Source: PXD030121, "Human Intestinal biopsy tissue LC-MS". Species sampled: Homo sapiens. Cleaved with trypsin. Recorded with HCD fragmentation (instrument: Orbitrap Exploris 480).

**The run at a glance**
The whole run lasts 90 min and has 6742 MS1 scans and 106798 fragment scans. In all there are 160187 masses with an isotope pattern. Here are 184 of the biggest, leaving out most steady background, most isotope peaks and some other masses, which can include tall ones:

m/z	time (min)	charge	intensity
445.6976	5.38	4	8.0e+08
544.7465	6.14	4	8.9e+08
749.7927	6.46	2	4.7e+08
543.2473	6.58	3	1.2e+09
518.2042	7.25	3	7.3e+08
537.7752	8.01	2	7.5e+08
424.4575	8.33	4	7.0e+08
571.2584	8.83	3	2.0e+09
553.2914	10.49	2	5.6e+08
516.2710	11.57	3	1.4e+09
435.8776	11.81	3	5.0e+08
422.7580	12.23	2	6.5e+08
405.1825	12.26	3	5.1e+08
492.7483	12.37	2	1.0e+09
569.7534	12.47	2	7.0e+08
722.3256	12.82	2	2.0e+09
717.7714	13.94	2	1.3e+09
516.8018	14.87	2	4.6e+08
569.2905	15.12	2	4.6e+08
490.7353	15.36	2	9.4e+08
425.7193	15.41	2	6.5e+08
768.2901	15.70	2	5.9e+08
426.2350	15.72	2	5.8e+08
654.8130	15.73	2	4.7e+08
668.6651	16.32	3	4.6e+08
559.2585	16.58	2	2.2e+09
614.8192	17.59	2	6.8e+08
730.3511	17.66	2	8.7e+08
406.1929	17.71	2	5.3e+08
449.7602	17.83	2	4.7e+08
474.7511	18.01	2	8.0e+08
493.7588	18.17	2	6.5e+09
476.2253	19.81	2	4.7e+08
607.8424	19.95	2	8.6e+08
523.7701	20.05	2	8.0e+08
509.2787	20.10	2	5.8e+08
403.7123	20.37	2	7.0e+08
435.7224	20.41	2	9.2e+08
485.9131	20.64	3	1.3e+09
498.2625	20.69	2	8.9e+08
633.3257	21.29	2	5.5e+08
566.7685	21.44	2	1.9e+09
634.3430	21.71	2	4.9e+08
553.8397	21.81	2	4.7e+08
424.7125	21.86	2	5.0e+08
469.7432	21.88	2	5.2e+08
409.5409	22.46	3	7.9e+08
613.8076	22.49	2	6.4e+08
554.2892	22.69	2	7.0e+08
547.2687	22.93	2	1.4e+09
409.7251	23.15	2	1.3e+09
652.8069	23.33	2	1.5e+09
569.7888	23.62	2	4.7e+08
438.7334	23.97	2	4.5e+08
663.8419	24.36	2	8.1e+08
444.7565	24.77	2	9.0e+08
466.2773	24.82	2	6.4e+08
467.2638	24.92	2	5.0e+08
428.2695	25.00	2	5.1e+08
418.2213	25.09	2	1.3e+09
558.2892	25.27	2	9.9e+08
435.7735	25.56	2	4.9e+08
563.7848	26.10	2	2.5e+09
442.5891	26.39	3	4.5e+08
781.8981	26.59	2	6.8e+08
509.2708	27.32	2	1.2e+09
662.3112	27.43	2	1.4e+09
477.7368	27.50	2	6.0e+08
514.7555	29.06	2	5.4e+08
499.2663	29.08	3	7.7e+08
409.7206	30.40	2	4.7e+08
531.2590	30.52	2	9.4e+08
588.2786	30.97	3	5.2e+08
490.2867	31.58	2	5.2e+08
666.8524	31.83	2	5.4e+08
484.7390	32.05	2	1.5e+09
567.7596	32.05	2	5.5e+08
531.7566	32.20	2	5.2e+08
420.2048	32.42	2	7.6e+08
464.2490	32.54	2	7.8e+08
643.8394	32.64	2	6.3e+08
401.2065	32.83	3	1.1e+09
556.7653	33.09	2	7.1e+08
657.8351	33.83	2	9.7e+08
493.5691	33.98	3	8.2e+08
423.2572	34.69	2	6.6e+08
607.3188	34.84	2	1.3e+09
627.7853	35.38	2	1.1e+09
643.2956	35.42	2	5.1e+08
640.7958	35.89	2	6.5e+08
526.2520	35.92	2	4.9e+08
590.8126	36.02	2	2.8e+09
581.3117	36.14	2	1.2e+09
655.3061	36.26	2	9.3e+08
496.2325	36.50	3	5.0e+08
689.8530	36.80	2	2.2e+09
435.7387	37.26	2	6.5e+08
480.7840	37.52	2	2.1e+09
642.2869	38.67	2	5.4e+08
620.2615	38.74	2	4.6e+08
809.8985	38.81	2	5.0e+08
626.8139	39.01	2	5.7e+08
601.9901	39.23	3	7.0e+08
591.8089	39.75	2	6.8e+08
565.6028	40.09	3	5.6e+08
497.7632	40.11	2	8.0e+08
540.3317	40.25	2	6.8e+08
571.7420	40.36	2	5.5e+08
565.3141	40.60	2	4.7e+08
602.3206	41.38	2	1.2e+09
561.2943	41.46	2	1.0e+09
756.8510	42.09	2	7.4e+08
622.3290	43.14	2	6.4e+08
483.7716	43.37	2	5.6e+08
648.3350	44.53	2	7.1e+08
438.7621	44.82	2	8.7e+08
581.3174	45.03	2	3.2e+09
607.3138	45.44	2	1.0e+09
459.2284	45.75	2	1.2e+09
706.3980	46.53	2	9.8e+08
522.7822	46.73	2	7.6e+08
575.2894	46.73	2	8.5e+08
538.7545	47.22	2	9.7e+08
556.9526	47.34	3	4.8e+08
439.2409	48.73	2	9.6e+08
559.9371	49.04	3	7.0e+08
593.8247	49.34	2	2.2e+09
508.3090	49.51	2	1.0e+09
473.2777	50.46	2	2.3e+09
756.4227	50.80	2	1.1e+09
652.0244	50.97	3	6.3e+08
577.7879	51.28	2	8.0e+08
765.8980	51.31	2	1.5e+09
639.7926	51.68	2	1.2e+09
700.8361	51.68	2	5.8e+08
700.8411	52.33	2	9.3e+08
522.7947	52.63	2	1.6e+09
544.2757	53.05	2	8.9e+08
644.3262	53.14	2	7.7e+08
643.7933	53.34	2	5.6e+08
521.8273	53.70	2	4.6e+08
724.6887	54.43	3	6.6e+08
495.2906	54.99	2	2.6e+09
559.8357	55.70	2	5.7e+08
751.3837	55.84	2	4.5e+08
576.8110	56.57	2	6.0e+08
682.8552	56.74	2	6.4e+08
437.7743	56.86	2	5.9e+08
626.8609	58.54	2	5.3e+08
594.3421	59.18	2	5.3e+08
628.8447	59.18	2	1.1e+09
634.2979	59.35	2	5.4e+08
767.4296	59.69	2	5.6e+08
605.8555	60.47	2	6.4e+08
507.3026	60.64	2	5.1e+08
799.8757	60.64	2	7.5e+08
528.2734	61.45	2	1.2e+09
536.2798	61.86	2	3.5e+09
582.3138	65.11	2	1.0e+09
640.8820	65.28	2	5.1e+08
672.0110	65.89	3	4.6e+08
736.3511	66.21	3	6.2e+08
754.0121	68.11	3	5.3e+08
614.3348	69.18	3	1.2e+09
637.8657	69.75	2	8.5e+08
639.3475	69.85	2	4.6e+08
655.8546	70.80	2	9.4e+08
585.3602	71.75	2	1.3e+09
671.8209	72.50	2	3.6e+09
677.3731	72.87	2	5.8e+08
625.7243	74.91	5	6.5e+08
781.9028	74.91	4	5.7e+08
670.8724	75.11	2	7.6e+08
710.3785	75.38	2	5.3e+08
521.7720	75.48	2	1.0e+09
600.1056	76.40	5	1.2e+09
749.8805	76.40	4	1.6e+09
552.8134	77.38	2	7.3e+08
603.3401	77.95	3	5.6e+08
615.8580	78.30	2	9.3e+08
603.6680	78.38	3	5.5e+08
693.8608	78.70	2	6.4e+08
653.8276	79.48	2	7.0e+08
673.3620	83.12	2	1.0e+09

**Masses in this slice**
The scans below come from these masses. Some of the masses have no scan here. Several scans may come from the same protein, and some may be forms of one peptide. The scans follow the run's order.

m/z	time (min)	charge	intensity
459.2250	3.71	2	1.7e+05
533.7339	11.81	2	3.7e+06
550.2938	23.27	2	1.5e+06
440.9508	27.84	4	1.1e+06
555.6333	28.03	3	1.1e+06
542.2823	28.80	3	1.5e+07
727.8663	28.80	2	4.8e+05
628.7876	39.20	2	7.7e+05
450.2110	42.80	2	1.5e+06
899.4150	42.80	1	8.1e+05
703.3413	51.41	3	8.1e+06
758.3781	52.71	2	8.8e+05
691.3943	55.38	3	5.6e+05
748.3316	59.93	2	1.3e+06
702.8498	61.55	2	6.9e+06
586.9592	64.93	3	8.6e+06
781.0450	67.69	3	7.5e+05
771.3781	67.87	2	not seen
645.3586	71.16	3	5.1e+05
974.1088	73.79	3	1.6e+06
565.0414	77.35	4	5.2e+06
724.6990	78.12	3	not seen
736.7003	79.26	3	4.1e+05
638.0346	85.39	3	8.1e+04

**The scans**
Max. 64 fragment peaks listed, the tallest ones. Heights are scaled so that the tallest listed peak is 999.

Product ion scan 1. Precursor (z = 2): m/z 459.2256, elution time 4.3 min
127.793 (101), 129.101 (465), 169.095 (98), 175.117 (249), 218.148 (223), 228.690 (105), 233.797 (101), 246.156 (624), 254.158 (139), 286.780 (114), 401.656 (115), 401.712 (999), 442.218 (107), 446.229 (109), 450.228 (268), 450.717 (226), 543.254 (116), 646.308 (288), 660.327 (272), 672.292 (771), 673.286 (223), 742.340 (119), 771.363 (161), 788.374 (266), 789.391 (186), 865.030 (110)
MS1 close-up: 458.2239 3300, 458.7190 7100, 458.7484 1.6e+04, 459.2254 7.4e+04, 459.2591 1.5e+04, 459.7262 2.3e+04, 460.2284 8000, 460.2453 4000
Peptide matches: {"DRAEAEAR": 0.90}
Ions assigned: y1+ = 175.117, y2+ = 246.156, y7++ = 401.712, y4+ = 446.229, precursor-H2O++ = 450.228, precursor-NH3++ = 450.717, b5+ = 543.254, y6+ = 646.308, b6+ = 672.292

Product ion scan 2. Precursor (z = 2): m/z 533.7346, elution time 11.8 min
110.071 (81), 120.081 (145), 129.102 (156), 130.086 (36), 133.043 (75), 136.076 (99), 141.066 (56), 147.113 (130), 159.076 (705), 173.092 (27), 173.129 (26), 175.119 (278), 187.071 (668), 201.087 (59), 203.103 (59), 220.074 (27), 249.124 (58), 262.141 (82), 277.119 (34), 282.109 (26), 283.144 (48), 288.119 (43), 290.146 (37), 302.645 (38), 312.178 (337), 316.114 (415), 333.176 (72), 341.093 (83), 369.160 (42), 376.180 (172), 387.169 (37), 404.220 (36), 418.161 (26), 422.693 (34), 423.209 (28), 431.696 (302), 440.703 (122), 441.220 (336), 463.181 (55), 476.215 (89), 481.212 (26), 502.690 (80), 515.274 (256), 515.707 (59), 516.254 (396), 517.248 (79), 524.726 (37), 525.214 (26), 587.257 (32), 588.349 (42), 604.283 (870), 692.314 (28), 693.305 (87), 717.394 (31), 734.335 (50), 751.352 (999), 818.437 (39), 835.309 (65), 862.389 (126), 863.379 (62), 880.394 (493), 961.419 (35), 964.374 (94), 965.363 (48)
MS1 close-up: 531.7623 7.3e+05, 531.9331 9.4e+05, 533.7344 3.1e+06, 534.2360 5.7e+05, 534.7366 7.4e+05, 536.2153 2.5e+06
Peptide matches: {"DAEFYEHR": 0.99}
Ions assigned: Imm-H = 110.071, Imm-F = 120.081, Imm-Y = 136.076, a2+ = 159.076, internal AE-CO = 173.092, y1+ = 175.119, b2+ = 187.071, internal AE = 201.087, internal EF-CO = 249.124, internal EF = 277.119, a3+ = 288.119, y4++ = 302.645, y2+ = 312.178, b3+ = 316.114, y5++ = 376.180, y3-H2O+ = 423.209, y6-H2O++ = 431.696, y6++ = 440.703, y3+ = 441.220, b4+ = 463.181, y7++ = 476.215, precursor-H2O++ = 524.726, precursor-NH3++ = 525.214, y4-NH3+ = 587.257, y4+ = 604.283, y5+ = 751.352, y6-H2O+ = 862.389, y6+ = 880.394

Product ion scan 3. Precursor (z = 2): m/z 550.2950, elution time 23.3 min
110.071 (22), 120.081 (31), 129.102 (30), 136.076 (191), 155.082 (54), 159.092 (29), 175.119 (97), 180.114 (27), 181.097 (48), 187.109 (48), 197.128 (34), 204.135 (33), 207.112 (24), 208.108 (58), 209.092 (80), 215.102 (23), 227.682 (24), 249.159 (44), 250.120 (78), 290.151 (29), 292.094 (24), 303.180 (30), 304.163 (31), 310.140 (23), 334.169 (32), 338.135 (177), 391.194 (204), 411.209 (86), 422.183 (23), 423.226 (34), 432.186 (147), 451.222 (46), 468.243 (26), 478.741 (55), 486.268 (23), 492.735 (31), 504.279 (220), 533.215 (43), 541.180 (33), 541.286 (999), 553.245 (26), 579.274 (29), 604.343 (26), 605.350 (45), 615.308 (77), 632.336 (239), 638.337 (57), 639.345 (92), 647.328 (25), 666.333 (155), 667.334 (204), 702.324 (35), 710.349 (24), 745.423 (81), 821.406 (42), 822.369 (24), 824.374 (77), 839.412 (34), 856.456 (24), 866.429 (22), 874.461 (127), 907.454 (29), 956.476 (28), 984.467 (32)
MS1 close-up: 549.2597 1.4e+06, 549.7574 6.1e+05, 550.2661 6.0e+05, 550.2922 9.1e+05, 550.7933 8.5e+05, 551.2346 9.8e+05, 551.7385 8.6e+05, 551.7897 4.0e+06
Peptide matches: {"QPELQISER": 0.99}
Ions assigned: y1+ = 175.119, b2-H2O+ = 208.108, b2-NH3+ = 209.092, y2+ = 304.163, b3-NH3+ = 338.135, y3+ = 391.194, b4-NH3+ = 451.222, b4+ = 468.243, y8++ = 486.268, y4+ = 504.279, precursor-H2O++ = 541.286, b5-NH3+ = 579.274, y5-NH3+ = 615.308, y5+ = 632.336, y6+ = 745.423, y7-H2O+ = 856.456, y7+ = 874.461, b8-H2O+ = 907.454

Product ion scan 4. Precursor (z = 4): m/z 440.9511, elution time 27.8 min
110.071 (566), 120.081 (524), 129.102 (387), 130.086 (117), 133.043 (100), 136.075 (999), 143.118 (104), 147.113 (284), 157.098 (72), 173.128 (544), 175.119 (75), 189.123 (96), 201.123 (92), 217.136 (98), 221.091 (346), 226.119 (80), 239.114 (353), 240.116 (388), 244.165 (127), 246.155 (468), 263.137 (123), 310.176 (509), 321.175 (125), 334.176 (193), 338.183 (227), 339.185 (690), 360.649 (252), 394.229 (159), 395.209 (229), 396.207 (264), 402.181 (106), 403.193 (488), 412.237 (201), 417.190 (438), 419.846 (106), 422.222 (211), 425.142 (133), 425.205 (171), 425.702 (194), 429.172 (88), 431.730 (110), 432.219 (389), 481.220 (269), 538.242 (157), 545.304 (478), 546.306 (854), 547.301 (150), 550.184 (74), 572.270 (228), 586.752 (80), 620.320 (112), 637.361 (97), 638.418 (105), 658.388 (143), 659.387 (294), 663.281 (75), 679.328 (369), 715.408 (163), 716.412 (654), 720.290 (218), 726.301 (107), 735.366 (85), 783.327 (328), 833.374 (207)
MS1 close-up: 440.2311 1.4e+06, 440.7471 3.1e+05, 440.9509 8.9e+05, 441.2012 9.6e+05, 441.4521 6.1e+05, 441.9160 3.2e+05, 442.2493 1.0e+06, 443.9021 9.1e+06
Peptide matches: {"DC[+57.0215]HHLGIQNNFDYK": 0.99}
Ions assigned: Imm-H = 110.071, Imm-F = 120.081, y1-H2O+ = 129.102, y1-NH3+ = 130.086, Imm-C(cam) = 133.043, Imm-Y = 136.075, y1+ = 147.113, y2+ = 310.176, b6++ = 360.649, b7++ = 417.190, y3+ = 425.205, b8++ = 481.220, b9++ = 538.242, b4+ = 550.184, y4+ = 572.270, b10-NH3++ = 586.752, b6+ = 720.290, y6-NH3+ = 783.327, b7+ = 833.374
Likely interfering peptide: YGILADAR [z=2] - y1+ = 175.119, b2+ = 221.091, y2+ = 246.155, b3+ = 334.176, y4+ = 432.219, y5+ = 545.304, y6+ = 658.388, y7+ = 715.408

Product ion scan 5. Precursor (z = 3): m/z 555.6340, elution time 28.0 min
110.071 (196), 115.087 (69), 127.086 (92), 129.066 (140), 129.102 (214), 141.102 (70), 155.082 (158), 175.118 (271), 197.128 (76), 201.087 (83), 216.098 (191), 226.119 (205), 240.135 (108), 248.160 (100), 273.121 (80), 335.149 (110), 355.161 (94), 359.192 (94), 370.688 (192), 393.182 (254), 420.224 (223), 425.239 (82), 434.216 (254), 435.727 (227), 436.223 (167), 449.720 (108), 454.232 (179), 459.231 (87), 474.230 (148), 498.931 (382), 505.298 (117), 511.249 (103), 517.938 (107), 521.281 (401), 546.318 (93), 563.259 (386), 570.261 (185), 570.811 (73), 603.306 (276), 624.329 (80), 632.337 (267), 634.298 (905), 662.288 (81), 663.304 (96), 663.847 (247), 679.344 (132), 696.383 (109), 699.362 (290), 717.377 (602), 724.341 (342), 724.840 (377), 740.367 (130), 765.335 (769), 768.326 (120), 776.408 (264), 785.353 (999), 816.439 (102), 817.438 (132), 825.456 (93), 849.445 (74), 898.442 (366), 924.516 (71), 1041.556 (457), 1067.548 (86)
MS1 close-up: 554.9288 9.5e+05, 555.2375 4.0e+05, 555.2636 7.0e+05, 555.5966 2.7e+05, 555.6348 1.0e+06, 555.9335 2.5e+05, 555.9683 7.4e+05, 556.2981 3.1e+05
Peptide matches: {"IGPAGEVPQVPDKETK": 0.99}
Ions assigned: y1-H2O+ = 129.102, internal GPA = 226.119, y2+ = 248.160, internal PAGE = 355.161, y6++ = 359.192, internal EVPQ = 454.232, y14+++ = 498.931, y4+ = 505.298, y15+++ = 517.938, y9++ = 521.281, y10++ = 570.811, b7+ = 624.329, y12++ = 663.847, y13++ = 699.362, y6+ = 717.377, y15++ = 776.408, y7+ = 816.439, b9+ = 849.445, y9+ = 1041.556
Likely interfering peptide: SQSRPNDIMAEVC[+57.0215]R [z=3] - y1+ = 175.118, b2+ = 216.098, y2+ = 335.149, y3+ = 434.216, b4+ = 459.231, y4+ = 563.259, y5+ = 634.298, y6+ = 765.335, b7+ = 785.353, b8+ = 898.442

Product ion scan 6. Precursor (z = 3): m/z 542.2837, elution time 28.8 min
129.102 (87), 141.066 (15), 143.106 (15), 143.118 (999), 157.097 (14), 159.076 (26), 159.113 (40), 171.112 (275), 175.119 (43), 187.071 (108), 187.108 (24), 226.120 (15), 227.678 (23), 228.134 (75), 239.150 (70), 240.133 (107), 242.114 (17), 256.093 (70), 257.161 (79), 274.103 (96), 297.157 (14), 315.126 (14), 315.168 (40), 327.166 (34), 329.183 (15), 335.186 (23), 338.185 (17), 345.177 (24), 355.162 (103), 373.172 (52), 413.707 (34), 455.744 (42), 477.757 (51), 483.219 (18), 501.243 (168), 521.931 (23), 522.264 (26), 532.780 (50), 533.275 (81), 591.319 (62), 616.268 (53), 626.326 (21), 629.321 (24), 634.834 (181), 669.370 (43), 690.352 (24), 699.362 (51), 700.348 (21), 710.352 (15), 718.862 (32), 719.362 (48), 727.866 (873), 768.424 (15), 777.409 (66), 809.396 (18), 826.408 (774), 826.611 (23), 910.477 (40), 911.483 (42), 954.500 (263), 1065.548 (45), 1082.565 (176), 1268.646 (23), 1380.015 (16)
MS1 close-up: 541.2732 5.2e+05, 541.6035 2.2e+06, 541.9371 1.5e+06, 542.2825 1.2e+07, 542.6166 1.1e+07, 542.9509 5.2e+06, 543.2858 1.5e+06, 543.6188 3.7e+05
Peptide matches: {"AVGESVQKPLDYYR": 0.99}
Ions assigned: internal VG-CO = 129.102, a2+ = 143.118, internal VG = 157.097, internal GE-CO = 159.076, internal SV-CO = 159.113, b2+ = 171.112, y1+ = 175.119, internal GE = 187.071, internal SV = 187.108, b3+ = 228.134, internal GES-H2O = 256.093, internal QK = 257.161, internal GES = 274.103, internal SVQ-H2O = 297.157, internal SVQ = 315.168, y2+ = 338.185, internal VGES = 373.172, y6++ = 413.707, y7++ = 477.757, y3+ = 501.243, y8-H2O++ = 532.780, y8-NH3++ = 533.275, y9++ = 591.319, y4+ = 616.268, y10-NH3++ = 626.326, y10++ = 634.834, y11-H2O++ = 690.352, y11++ = 699.362, y12-H2O++ = 718.862, y12-NH3++ = 719.362, y12++ = 727.866, y13++ = 777.409, y6+ = 826.408, y7+ = 954.500, y8-NH3+ = 1065.548, y8+ = 1082.565, y10+ = 1268.646

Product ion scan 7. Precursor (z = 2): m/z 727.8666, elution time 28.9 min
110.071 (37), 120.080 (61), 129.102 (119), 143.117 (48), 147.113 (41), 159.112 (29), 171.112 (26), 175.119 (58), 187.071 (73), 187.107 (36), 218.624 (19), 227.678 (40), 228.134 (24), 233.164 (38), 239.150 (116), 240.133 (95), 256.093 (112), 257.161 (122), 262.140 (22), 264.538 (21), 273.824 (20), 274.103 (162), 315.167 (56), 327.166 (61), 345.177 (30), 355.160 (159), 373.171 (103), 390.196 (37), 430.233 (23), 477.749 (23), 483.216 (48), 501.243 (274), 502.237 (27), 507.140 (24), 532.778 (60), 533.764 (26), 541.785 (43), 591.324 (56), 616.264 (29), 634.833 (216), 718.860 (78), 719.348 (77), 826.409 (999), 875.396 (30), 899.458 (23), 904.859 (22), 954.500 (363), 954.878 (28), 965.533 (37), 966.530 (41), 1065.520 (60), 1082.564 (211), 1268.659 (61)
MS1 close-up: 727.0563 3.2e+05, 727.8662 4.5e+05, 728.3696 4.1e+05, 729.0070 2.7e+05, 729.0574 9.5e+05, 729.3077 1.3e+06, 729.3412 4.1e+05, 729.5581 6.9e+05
Relative to scan 6, this peptide measures about 170.11 Da lighter. The two peak together, so the shorter may have broken off the longer in the ion source. The peaks in common include that scan's y1+, y3+, y4+, y6+, y8+, y9++, y10+ and y10++.
Peptide matches: {"GESVQKPLDYYR": 0.99}
Ions assigned: internal SV-CO = 159.112, y1+ = 175.119, b2+ = 187.071, internal SV = 187.107, internal VQ = 228.134, b3-H2O+ = 256.093, internal QK = 257.161, b3+ = 274.103, b6++ = 315.167, a4+ = 345.177, b4-H2O+ = 355.160, b4+ = 373.171, b9++ = 477.749, b5-H2O+ = 483.216, y3+ = 501.243, y8-H2O++ = 532.778, y8++ = 541.785, y9++ = 591.324, y4+ = 616.264, y10++ = 634.833, precursor-H2O++ = 718.860, precursor-NH3++ = 719.348, y6+ = 826.409, b9+ = 954.500, y8-NH3+ = 1065.520, y8+ = 1082.564, y10+ = 1268.659

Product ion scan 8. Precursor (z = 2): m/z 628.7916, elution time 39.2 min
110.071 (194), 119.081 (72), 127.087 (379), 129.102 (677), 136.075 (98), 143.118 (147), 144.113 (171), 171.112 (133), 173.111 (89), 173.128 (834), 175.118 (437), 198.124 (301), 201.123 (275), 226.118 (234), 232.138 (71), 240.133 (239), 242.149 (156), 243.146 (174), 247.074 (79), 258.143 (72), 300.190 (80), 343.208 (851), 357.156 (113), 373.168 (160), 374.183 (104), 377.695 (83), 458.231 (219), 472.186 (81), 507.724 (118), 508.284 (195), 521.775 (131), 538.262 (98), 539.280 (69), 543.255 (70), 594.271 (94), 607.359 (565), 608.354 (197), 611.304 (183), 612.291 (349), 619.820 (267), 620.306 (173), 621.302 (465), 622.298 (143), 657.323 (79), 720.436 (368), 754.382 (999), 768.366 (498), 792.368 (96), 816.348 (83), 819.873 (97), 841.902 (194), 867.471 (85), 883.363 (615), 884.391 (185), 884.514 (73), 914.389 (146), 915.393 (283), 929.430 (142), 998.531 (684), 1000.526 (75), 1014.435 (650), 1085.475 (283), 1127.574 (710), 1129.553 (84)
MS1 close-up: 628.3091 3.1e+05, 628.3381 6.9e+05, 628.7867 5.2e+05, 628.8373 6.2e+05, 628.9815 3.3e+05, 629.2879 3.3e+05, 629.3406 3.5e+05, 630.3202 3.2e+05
Peptide matches: {"K[+43.0058]AMDFYDPAR": 0.85}
Ions assigned: Imm-Y = 136.075, a1+ = 144.113, y1+ = 175.118, b2-NH3+ = 226.118, b2+ = 243.146, y3+ = 343.208, b3-NH3+ = 357.156, b3+ = 374.183, y4+ = 458.231, b4-NH3+ = 472.186, y8++ = 507.724, y5+ = 621.302, y6+ = 768.366, b7+ = 914.389, y8+ = 1014.435, y9+ = 1085.475

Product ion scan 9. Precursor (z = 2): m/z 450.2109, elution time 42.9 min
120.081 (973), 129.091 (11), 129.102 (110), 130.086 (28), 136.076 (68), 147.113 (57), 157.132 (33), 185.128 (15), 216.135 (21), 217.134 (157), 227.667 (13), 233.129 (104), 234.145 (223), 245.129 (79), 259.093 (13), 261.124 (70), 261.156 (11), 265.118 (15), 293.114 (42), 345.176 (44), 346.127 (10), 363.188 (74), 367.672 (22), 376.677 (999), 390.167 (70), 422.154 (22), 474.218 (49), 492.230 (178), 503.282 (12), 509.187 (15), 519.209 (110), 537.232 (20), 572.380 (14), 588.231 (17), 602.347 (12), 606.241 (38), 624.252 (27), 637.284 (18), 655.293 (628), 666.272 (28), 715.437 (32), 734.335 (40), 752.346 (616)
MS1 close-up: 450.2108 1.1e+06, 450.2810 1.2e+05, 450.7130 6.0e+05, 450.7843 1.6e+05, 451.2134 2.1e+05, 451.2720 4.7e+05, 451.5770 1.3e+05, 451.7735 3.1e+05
Peptide matches: {"MIYEESK": 0.99}
Ions assigned: y1-H2O+ = 129.102, y1-NH3+ = 130.086, Imm-Y = 136.076, y1+ = 147.113, y2-H2O+ = 216.135, a2+ = 217.134, y2+ = 234.145, b2+ = 245.129, y3-H2O+ = 345.176, y3+ = 363.188, internal YEE = 422.154, y4-H2O+ = 474.218, y4+ = 492.230, internal YEES = 509.187, b4+ = 537.232, y5-H2O+ = 637.284, y5+ = 655.293

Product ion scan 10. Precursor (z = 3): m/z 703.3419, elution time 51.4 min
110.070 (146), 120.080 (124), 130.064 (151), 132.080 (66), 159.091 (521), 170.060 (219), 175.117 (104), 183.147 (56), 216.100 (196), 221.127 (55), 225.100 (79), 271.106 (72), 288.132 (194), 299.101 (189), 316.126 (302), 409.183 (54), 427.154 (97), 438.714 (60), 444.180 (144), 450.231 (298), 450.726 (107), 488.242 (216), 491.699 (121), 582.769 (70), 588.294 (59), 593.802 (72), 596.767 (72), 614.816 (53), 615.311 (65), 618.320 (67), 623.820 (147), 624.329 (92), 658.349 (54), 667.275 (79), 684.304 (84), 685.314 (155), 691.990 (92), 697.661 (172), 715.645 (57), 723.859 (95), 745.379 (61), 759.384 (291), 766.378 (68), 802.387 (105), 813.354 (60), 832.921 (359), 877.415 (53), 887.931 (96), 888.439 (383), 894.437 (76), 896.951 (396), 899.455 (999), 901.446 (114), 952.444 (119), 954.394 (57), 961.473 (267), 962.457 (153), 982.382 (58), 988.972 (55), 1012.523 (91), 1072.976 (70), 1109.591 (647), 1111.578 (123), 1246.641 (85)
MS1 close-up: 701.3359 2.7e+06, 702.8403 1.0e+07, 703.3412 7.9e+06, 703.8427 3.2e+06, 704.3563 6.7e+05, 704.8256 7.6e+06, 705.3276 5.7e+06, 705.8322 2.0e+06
Peptide matches: {"WEQFAAEHPLPGSGLPTDR": 0.99}
Ions assigned: Imm-H = 110.070, Imm-F = 120.080, Imm-W = 159.091, y1+ = 175.117, a2+ = 288.132, b2+ = 316.126, internal AAEH = 409.183, b3-NH3+ = 427.154, b3+ = 444.180, y9++ = 450.231, y4+ = 488.242, b8-NH3++ = 491.699, b10-NH3++ = 596.767, y12-H2O++ = 614.816, y12-NH3++ = 615.311, y12++ = 623.820, y6+ = 658.349, precursor-NH3+++ = 697.661, y14++ = 723.859, y7+ = 745.379, y15++ = 759.384, b15-NH3++ = 802.387, y16++ = 832.921, y17-H2O++ = 887.931, y17-NH3++ = 888.439, y17++ = 896.951, y9+ = 899.455, y18-H2O++ = 952.444, y18++ = 961.473, b8-NH3+ = 982.382, y10+ = 1012.523, y11+ = 1109.591, y12+ = 1246.641

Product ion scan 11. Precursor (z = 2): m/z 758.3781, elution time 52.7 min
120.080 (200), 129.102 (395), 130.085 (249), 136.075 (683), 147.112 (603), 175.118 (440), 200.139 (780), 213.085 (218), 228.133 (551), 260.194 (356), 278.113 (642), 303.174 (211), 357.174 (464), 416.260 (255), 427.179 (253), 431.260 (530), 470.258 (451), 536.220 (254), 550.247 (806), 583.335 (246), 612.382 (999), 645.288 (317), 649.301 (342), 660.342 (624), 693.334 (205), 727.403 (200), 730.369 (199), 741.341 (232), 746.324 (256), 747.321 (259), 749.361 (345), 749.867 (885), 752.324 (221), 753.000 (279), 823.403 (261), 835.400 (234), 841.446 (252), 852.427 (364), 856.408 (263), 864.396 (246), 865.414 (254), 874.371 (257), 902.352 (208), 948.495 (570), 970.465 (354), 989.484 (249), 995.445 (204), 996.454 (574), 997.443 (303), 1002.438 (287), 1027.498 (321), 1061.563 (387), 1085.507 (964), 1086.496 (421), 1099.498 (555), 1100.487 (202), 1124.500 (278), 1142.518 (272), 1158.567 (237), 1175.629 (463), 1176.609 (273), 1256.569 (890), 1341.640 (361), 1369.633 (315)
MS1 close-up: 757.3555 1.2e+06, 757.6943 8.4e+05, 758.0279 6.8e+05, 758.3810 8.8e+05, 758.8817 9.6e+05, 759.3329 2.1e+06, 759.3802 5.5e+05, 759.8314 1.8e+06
Peptide matches: not identified

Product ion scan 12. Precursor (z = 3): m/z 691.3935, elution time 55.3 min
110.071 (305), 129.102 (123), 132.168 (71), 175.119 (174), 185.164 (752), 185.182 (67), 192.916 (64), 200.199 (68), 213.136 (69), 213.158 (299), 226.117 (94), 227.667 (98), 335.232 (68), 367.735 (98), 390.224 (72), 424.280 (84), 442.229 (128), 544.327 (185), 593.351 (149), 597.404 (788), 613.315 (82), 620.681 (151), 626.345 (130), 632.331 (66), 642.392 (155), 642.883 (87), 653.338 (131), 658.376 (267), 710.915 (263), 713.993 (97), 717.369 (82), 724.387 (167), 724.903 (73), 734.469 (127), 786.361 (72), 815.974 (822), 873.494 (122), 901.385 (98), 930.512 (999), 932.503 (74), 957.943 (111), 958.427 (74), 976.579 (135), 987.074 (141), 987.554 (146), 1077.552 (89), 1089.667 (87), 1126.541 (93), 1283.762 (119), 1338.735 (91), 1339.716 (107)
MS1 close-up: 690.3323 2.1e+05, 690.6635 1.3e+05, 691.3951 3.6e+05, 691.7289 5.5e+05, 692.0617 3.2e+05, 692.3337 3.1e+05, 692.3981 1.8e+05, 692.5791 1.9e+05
Peptide matches: {"VINDPIHGHIELHPLLVR": 0.99}
Ions assigned: Imm-H = 110.071, y1+ = 175.119, a2+ = 185.164, b2+ = 213.158, y6++ = 367.735, y7++ = 424.280, b4+ = 442.229, y5+ = 597.404, b11++ = 613.315, y16+++ = 620.681, y11++ = 642.392, y17+++ = 658.376, y12++ = 710.915, y6+ = 734.469, y14++ = 815.974, y15++ = 873.494, y16++ = 930.512, y8+ = 976.579, y17++ = 987.074, y9+ = 1089.667, y11+ = 1283.762, b12+ = 1338.735

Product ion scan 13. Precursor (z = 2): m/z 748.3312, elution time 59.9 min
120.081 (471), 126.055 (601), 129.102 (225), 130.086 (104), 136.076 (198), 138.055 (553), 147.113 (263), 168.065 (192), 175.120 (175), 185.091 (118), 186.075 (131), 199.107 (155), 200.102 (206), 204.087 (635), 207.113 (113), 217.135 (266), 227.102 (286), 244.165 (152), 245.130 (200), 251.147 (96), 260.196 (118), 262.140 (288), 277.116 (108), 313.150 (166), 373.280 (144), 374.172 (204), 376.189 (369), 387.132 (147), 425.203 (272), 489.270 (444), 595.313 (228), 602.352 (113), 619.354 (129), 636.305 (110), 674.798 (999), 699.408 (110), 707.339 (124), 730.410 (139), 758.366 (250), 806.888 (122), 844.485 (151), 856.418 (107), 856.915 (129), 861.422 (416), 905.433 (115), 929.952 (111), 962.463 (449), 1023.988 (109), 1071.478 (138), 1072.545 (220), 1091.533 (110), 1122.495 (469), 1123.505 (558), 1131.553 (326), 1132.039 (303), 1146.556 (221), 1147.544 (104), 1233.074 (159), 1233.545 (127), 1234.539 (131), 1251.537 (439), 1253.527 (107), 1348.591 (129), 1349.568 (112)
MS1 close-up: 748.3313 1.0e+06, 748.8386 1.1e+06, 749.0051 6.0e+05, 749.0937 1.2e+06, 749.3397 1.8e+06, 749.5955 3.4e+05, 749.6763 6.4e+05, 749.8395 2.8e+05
Peptide matches: {"FPEC[+57.0215]GFYGLYDK": 0.99}
Ions assigned: Imm-F = 120.081, y1-H2O+ = 129.102, y1-NH3+ = 130.086, Imm-Y = 136.076, y1+ = 147.113, a2+ = 217.135, b2+ = 245.130, y2+ = 262.140, b3+ = 374.172, internal PEC[+57.0215] = 387.132, y3+ = 425.203, y5+ = 595.313, y11++ = 674.798, y6+ = 758.366, y7+ = 905.433, y8+ = 962.463, b9+ = 1071.478, y9+ = 1122.495, y9+ isotope = 1123.505, b10+ = 1234.539, y10+ = 1251.537, y11+ = 1348.591, b11+ = 1349.568

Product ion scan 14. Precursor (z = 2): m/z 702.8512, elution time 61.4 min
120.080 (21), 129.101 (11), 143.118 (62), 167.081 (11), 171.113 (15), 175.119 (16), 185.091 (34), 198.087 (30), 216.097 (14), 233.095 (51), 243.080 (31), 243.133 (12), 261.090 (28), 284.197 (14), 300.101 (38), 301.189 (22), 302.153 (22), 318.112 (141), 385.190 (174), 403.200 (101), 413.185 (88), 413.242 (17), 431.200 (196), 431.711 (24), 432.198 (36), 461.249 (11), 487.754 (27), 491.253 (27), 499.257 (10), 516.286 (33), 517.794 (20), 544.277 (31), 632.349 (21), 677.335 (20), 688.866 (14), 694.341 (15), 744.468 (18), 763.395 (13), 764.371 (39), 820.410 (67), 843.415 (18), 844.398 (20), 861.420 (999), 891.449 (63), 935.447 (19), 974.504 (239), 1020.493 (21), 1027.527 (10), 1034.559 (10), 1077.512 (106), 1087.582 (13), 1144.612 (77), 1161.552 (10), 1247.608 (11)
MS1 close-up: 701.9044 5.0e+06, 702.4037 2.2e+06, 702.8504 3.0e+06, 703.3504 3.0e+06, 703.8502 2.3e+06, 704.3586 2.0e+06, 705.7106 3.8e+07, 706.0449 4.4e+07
Peptide matches: {"EMGIIPSWGGTTR": 0.99}
Ions assigned: internal GI-CO = 143.118, internal PS-H2O = 167.081, internal GI = 171.113, y1+ = 175.119, internal PS = 185.091, internal GGT-H2O = 198.087, internal GGT = 216.097, a2+ = 233.095, b2-H2O+ = 243.080, b2+ = 261.090, internal GII = 284.197, b3-H2O+ = 300.101, internal MGI = 302.153, b3+ = 318.112, a4+ = 403.200, b4-H2O+ = 413.185, b4+ = 431.200, y9++ = 487.754, y5+ = 491.253, a5+ = 516.286, b5+ = 544.277, y6+ = 677.335, precursor-NH3++ = 694.341, y7+ = 764.371, y8-H2O+ = 843.415, y8-NH3+ = 844.398, y8+ = 861.420, y9+ = 974.504, y10+ = 1087.582, y11+ = 1144.612

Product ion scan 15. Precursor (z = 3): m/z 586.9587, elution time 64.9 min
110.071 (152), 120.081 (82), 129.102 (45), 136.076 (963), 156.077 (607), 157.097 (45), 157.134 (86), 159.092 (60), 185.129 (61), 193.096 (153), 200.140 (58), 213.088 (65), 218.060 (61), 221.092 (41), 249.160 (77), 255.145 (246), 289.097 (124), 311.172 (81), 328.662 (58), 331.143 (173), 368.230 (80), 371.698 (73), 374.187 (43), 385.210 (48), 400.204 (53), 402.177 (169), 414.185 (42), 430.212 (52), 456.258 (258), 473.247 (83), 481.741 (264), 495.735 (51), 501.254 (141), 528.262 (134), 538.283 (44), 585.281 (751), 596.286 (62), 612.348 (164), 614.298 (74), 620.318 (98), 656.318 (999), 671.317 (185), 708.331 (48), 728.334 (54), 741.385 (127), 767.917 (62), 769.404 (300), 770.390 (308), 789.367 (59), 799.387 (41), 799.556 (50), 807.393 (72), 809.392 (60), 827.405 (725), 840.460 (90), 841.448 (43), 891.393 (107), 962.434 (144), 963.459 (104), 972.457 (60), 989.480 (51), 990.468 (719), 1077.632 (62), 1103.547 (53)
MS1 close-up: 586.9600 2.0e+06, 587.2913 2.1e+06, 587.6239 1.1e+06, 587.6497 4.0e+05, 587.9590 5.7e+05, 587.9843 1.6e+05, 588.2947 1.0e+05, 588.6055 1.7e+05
Peptide matches: {"FEHSLGVGYLAGC[+57.0215]LVH": 0.99}
Ions assigned: Imm-H = 110.071, Imm-F = 120.081, internal GV-CO = 129.102, Imm-Y = 136.076, y1+ = 156.077, internal GV = 157.097, internal LA-CO = 157.134, internal LA = 185.129, internal GY-CO = 193.096, internal GC[+57.0215] = 218.060, internal GY = 221.092, y2+ = 255.145, internal AGC[+57.0215] = 289.097, y6++ = 328.662, internal GC[+57.0215]L = 331.143, y3+ = 368.230, y7++ = 385.210, internal GC[+57.0215]LV = 430.212, b9++ = 495.735, y4+ = 528.262, y5+ = 585.281, b5-H2O+ = 596.286, b5+ = 614.298, y6+ = 656.318, b6+ = 671.317, y7+ = 769.404, b7+ = 770.390, b8-H2O+ = 809.392, b8+ = 827.405, b9-H2O+ = 972.457, y9+ = 989.480, b9+ = 990.468, b10+ = 1103.547

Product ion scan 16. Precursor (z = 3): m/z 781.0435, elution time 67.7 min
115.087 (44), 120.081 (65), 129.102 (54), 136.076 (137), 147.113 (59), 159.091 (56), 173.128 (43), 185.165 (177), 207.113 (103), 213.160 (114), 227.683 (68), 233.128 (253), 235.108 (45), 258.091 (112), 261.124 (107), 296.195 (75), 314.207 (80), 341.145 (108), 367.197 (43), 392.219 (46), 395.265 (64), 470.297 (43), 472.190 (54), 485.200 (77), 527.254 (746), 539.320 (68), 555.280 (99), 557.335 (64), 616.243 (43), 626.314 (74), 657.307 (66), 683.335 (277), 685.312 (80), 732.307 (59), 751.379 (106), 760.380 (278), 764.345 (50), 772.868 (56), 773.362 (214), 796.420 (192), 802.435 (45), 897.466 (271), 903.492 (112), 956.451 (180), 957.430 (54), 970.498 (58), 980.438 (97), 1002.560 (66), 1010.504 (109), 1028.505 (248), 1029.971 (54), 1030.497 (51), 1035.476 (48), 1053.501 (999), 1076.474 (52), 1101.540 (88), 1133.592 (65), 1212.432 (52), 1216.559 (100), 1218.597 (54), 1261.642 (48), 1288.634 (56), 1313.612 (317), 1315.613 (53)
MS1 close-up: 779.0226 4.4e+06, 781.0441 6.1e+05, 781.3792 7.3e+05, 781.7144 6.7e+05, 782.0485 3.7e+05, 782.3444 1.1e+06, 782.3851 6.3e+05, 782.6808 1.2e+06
Peptide matches: {"IVTVGSPAGDMPYPC[+57.0215]LGAYGTSK": 0.99}
Ions assigned: y1-H2O+ = 129.102, Imm-Y = 136.076, y1+ = 147.113, a2+ = 185.165, internal AY-CO = 207.113, b2+ = 213.160, internal PY-CO = 233.128, internal AY = 235.108, internal PC[+57.0215] = 258.091, internal PY = 261.124, b3-H2O+ = 296.195, b3+ = 314.207, internal PAGD = 341.145, y4+ = 392.219, b4-H2O+ = 395.265, b5+ = 470.297, y10++ = 527.254, b6-H2O+ = 539.320, y5+ = 555.280, b6+ = 557.335, y6+ = 626.314, y12++ = 657.307, y7+ = 683.335, y8+ = 796.420, b10+ = 897.466, y9+ = 956.451, b11-H2O+ = 1010.504, b11+ = 1028.505, y10+ = 1053.501, y11+ = 1216.559, b13+ = 1288.634, y12+ = 1313.612

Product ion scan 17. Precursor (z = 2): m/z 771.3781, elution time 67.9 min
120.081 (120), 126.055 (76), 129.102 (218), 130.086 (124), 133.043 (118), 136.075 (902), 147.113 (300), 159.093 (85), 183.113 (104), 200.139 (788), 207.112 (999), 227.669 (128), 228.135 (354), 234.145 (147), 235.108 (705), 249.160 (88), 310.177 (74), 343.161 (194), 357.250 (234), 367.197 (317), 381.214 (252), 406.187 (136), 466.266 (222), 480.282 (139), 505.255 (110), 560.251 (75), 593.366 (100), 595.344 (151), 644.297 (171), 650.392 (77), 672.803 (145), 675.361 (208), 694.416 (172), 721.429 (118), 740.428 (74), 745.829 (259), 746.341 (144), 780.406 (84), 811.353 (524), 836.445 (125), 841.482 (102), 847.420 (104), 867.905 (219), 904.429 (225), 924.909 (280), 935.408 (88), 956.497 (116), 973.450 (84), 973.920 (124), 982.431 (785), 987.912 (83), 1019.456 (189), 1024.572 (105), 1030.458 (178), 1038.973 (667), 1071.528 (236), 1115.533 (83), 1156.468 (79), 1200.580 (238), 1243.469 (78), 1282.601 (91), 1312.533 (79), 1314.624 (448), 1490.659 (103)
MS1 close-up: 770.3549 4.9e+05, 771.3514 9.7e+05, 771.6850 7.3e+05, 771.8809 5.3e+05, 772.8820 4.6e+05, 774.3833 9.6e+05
Peptide matches: {"NLNEDDTFLVFSK": 0.99}
Ions assigned: Imm-F = 120.081, y1-H2O+ = 129.102, y1-NH3+ = 130.086, y1+ = 147.113, a2+ = 200.139, b2+ = 228.135, y2+ = 234.145, y3+ = 381.214, y4+ = 480.282, y5+ = 593.366, y6+ = 740.428, y7+ = 841.482, y9+ = 1071.528, y10+ = 1200.580, y11+ = 1314.624

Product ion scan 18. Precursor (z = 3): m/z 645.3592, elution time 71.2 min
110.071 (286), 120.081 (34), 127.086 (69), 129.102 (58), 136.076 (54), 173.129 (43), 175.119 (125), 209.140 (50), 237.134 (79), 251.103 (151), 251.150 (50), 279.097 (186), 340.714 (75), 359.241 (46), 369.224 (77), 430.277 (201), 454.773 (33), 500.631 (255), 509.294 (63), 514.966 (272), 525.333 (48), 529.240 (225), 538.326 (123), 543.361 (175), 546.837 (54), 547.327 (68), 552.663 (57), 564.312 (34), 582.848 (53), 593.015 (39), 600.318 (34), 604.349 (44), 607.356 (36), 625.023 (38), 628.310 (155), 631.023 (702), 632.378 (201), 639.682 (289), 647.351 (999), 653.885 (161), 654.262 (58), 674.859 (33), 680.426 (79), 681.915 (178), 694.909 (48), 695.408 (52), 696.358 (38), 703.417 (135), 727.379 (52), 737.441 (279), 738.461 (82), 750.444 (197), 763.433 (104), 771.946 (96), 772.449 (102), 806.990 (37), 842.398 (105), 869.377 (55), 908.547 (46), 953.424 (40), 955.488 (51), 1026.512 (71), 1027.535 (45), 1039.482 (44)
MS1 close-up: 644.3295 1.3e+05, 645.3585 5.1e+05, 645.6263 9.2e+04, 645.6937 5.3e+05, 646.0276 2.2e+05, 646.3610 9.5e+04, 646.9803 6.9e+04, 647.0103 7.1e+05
Peptide matches: {"DYIHVVDLAK[+43.0058]GHIAALR": 0.90}
Ions assigned: Imm-H = 110.071, Imm-Y = 136.076, y1+ = 175.119, internal HV-CO = 209.140, internal HV = 237.134, a2+ = 251.103, internal IH = 251.150, b2+ = 279.097, y6++ = 340.714, y3+ = 359.241, y7++ = 369.224, y4+ = 430.277, y8++ = 454.773, y14+++ = 514.966, b4+ = 529.240, y10-NH3++ = 538.326, y5+ = 543.361, y10++ = 546.837, y15+++ = 552.663, a5+ = 600.318, y11++ = 604.349, b5+ = 628.310, precursor-NH3+++ = 639.682, y12++ = 653.885, y6+ = 680.426, y13-NH3++ = 694.909, y13-NH3++ isotope = 695.408, b12++ = 696.358, y13++ = 703.417, b6+ = 727.379, y7+ = 737.441, y14-NH3++ = 763.433, y14++ = 771.946, y14++ isotope = 772.449, b7+ = 842.398, y8+ = 908.547, b8+ = 955.488

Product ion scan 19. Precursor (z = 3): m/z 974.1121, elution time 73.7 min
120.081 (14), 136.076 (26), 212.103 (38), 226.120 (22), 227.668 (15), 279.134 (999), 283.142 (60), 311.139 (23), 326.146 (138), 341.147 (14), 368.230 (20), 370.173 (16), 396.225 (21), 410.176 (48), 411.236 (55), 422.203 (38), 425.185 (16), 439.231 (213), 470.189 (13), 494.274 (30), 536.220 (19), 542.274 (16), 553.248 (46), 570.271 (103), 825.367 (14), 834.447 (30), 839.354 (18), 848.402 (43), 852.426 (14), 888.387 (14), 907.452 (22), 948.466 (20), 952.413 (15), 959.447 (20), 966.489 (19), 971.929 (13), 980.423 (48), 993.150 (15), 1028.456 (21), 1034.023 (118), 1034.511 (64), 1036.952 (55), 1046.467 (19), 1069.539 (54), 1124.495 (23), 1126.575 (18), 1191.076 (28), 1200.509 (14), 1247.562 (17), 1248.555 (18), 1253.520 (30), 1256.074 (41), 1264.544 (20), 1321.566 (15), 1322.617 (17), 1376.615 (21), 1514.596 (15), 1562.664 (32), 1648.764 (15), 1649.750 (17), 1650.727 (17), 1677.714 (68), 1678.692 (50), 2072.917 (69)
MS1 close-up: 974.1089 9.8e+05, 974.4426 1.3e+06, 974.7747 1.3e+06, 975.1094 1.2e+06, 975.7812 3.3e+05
Peptide matches: {"YFNPTGAHASGC[+57.0215]IGEDPQGIPNNLMPY": 0.90}
Ions assigned: Imm-F = 120.081, Imm-Y = 136.076, internal NP = 212.103, internal PQ = 226.120, y2+ = 279.134, a2+ = 283.142, b2+ = 311.139, internal PNN = 326.146, internal DPQ = 341.147, internal NPTG = 370.173, internal PQGI = 396.225, y3+ = 410.176, b3+ = 425.185, internal IPNN = 439.231, internal EDPQ = 470.189, internal PNNLM = 570.271, b16++ = 839.354, y7+ = 848.402, b8+ = 888.387, b9+ = 959.447, b19++ = 980.423, b10-H2O+ = 1028.456, b20++ = 1036.952, b10+ = 1046.467, b24-NH3++ = 1247.562, y24++ = 1248.555, b24++ = 1256.074, b25++ = 1321.566, b13+ = 1376.615, b15+ = 1562.664, b16+ = 1677.714, b20+ = 2072.917

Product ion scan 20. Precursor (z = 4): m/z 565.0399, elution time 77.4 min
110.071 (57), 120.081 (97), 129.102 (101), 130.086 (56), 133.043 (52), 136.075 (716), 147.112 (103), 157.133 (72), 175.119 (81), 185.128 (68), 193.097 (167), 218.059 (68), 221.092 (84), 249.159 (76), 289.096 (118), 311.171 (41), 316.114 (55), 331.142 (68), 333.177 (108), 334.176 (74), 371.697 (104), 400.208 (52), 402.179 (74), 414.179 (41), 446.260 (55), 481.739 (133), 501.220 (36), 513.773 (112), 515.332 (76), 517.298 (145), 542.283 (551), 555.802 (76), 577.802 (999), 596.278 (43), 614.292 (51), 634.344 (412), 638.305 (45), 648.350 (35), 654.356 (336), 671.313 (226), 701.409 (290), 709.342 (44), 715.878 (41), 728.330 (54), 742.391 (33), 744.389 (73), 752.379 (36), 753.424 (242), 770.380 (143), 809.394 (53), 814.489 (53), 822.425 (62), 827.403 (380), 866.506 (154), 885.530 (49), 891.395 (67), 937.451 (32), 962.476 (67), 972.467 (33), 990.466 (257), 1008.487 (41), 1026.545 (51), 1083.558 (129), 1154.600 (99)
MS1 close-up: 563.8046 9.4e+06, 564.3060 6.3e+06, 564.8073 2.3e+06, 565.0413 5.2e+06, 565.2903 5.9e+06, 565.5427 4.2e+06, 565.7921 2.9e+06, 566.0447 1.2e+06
Against scan 15, the neutral mass is about 498.28 Da heavier. Shared peaks include scan 15's b5+, b6+, b7+, b8+ and b9+. Moved by the same mass: that scan's y1+ to 654.356 (y6+ here), y2+ to 753.424 (y7+ here), y3+ to 866.506 (y8+ here), y4+ to 1026.545 (y9+ here), y5+ to 1083.558 (y10+ here).
Peptide matches: {"FEHSLGVGYLAGC[+57.0215]LVHALGEK": 0.99}
Ions assigned: Imm-H = 110.071, Imm-F = 120.081, y1-H2O+ = 129.102, y1-NH3+ = 130.086, Imm-C(cam) = 133.043, Imm-Y = 136.075, y1+ = 147.112, internal LA-CO = 157.133, internal LA = 185.128, internal GY-CO = 193.097, internal GC[+57.0215] = 218.059, internal GY = 221.092, internal AGC[+57.0215] = 289.096, internal GC[+57.0215]L = 331.142, y3+ = 333.177, internal GYL = 334.176, internal LAGC[+57.0215] = 402.179, b3+ = 414.179, y4+ = 446.260, y9++ = 513.773, y5+ = 517.298, y10++ = 542.283, y11++ = 577.802, b5-H2O+ = 596.278, b5+ = 614.292, y12++ = 634.344, y6+ = 654.356, b6+ = 671.313, y13++ = 715.878, a7+ = 742.391, y14++ = 744.389, b7-H2O+ = 752.379, y7+ = 753.424, b7+ = 770.380, b8-H2O+ = 809.394, y16++ = 822.425, b8+ = 827.403, y8+ = 866.506, a9+ = 962.476, b9+ = 990.466, y9+ = 1026.545, y10+ = 1083.558, y11+ = 1154.600

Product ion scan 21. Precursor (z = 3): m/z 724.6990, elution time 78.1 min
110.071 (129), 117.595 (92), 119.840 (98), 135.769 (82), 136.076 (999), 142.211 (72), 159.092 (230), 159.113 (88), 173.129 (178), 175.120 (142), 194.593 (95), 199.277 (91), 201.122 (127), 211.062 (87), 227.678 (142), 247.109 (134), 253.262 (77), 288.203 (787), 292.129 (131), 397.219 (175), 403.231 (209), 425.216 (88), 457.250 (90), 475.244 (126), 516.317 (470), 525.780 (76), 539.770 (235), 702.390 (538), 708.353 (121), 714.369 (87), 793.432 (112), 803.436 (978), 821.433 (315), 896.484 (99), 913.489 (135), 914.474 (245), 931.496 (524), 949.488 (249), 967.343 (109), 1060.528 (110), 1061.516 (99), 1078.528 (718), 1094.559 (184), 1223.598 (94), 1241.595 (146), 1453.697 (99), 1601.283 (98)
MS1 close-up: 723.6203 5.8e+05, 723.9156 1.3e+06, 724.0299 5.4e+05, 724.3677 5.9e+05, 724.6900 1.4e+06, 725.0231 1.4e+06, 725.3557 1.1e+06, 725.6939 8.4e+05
Peptide matches: {"SLSHPWLQEYQTWLDLR": 0.99}
Ions assigned: Imm-H = 110.071, Imm-Y = 136.076, Imm-W = 159.092, a2+ = 173.129, y1+ = 175.120, b2+ = 201.122, y2+ = 288.203, internal YQ = 292.129, a4+ = 397.219, y3+ = 403.231, b4+ = 425.216, y7-H2O++ = 457.250, b8++ = 475.244, y4+ = 516.317, b9++ = 539.770, y5+ = 702.390, b6+ = 708.353, a7+ = 793.432, y6+ = 803.436, b7+ = 821.433, y7-H2O+ = 913.489, y7-NH3+ = 914.474, y7+ = 931.496, b8+ = 949.488, b9-H2O+ = 1060.528, b9-NH3+ = 1061.516, b9+ = 1078.528, y8+ = 1094.559, y9+ = 1223.598, b10+ = 1241.595, b12-NH3+ = 1453.697

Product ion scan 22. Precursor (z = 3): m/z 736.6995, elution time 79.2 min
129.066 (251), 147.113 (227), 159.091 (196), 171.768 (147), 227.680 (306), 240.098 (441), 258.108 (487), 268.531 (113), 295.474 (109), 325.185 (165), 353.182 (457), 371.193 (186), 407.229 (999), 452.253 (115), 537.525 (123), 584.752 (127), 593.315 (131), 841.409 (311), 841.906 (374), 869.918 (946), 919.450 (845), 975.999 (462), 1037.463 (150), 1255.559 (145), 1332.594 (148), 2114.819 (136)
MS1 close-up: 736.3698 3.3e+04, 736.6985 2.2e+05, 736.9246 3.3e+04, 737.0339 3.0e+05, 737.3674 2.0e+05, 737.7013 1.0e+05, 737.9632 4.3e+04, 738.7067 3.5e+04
Peptide matches: {"EQIVGPLESPVEDSLWPYK and a sodium ion in place of a proton (+21.982 Da), position not fixed by the fragments": 0.40}
Ions assigned: y1+ = 147.113, Imm-W = 159.091, b2-H2O+ = 240.098, b2+ = 258.108, b3-H2O+ = 353.182, b3+ = 371.193, y3+ = 407.229, b4-H2O+ = 452.253, y4+ = 593.315, y14++ = 841.409, y14++ isotope = 841.906, y15++ = 869.918, y16++ = 919.450, y17++ = 975.999

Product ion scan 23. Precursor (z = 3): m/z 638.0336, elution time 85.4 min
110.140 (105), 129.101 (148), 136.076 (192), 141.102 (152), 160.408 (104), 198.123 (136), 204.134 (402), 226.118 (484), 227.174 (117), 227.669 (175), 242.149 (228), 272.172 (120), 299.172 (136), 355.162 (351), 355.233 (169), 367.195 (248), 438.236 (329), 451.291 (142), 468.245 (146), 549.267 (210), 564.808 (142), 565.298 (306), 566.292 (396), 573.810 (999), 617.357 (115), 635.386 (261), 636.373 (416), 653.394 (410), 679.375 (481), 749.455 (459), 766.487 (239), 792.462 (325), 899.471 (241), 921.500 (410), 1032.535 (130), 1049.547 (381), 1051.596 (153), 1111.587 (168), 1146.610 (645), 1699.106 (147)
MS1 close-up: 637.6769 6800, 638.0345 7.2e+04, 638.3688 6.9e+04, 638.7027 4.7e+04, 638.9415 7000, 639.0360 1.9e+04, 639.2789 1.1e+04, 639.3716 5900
Peptide matches: {"QLLLANLPQELLQAYGK": 0.99}
Ions assigned: y1-H2O+ = 129.101, Imm-Y = 136.076, internal PQ-CO = 198.123, y2+ = 204.134, internal PQ = 226.118, internal LL = 227.174, b2+ = 242.149, internal LAN = 299.172, internal PQE = 355.162, b3+ = 355.233, y3+ = 367.195, y4+ = 438.236, b4-NH3+ = 451.291, internal LPQE = 468.245, y5-NH3+ = 549.267, y10-H2O++ = 564.808, y10-NH3++ = 565.298, y5+ = 566.292, y10++ = 573.810, b6-H2O+ = 635.386, b6-NH3+ = 636.373, b6+ = 653.394, y6+ = 679.375, b7-NH3+ = 749.455, b7+ = 766.487, y7+ = 792.462, y8+ = 921.500, y9-NH3+ = 1032.535, y9+ = 1049.547, y10+ = 1146.610

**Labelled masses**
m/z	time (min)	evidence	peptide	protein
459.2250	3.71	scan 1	DRAEAEAR	-
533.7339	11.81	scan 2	DAEFYEHR	PAPSS2
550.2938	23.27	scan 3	QPELQISER	SAMHD1
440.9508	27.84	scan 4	DC[+57.0215]HHLGIQNNFDYK	SAMHD1
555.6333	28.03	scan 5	IGPAGEVPQVPDKETK	SLCO2B1
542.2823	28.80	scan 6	AVGESVQKPLDYYR	GALE
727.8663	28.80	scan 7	GESVQKPLDYYR	GALE
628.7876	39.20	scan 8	K[+43.0058]AMDFYDPAR	PAPSS2
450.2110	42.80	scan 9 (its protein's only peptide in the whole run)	MIYEESK	CREB5 (rests on one peptide)
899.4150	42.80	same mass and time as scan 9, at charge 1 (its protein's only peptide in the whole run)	MIYEESK	CREB5 (rests on one peptide)
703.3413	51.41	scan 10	WEQFAAEHPLPGSGLPTDR	PRKD2
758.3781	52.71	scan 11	unknown	-
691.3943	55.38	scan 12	VINDPIHGHIELHPLLVR	SAMHD1
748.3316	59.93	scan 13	FPEC[+57.0215]GFYGLYDK	PRKD2
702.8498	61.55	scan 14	EMGIIPSWGGTTR	ECHDC1
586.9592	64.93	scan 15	FEHSLGVGYLAGC[+57.0215]LVH	SAMHD1
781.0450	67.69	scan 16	IVTVGSPAGDMPYPC[+57.0215]LGAYGTSK	HSD11B2
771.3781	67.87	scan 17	NLNEDDTFLVFSK	NLN
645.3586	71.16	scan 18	DYIHVVDLAK[+43.0058]GHIAALR	GALE
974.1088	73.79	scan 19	YFNPTGAHASGC[+57.0215]IGEDPQGIPNNLMPY	GALE
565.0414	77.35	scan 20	FEHSLGVGYLAGC[+57.0215]LVHALGEK	SAMHD1
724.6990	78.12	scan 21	SLSHPWLQEYQTWLDLR	PRKD2
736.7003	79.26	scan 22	EQIVGPLESPVEDSLWPYK plus a sodium ion in place of a proton (+21.982 Da), site not determined (only a guess)	SAMHD1, if the peptide is right
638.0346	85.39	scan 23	QLLLANLPQELLQAYGK	HSD11B2

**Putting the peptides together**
- Scans 2 and 8: 2 peptides of Bifunctional 3'-phosphoadenosine 5'-phosphosulfate synthase 2 (PAPSS2, O95340). These scans cover residues 330-337 and 560-569 of its 614 residues.
- Scans 3, 4, 12, 15 and 20: 5 peptides of Deoxynucleoside triphosphate triphosphohydrolase SAMHD1 (SAMHD1, Q9Y3Z3). These scans cover residues 117-134, 165-194 and 319-332 of its 626 residues. Scan 22 may belong here too.
- Scans 6, 7, 18 and 19: 4 peptides of UDP-glucose 4-epimerase (GALE, Q14376). These scans cover residues 93-106, 185-211 and 240-256 of its 348 residues.
- Scans 10, 13 and 21: 3 peptides of Serine/threonine-protein kinase D2 (PRKD2, Q9BZL6). These scans cover residues 81-92, 801-817 and 837-855 of its 878 residues.
- Scans 16 and 23: 2 peptides of 11-beta-hydroxysteroid dehydrogenase type 2 (HSD11B2, P80365). These scans cover residues 214-236 and 281-297 of its 405 residues.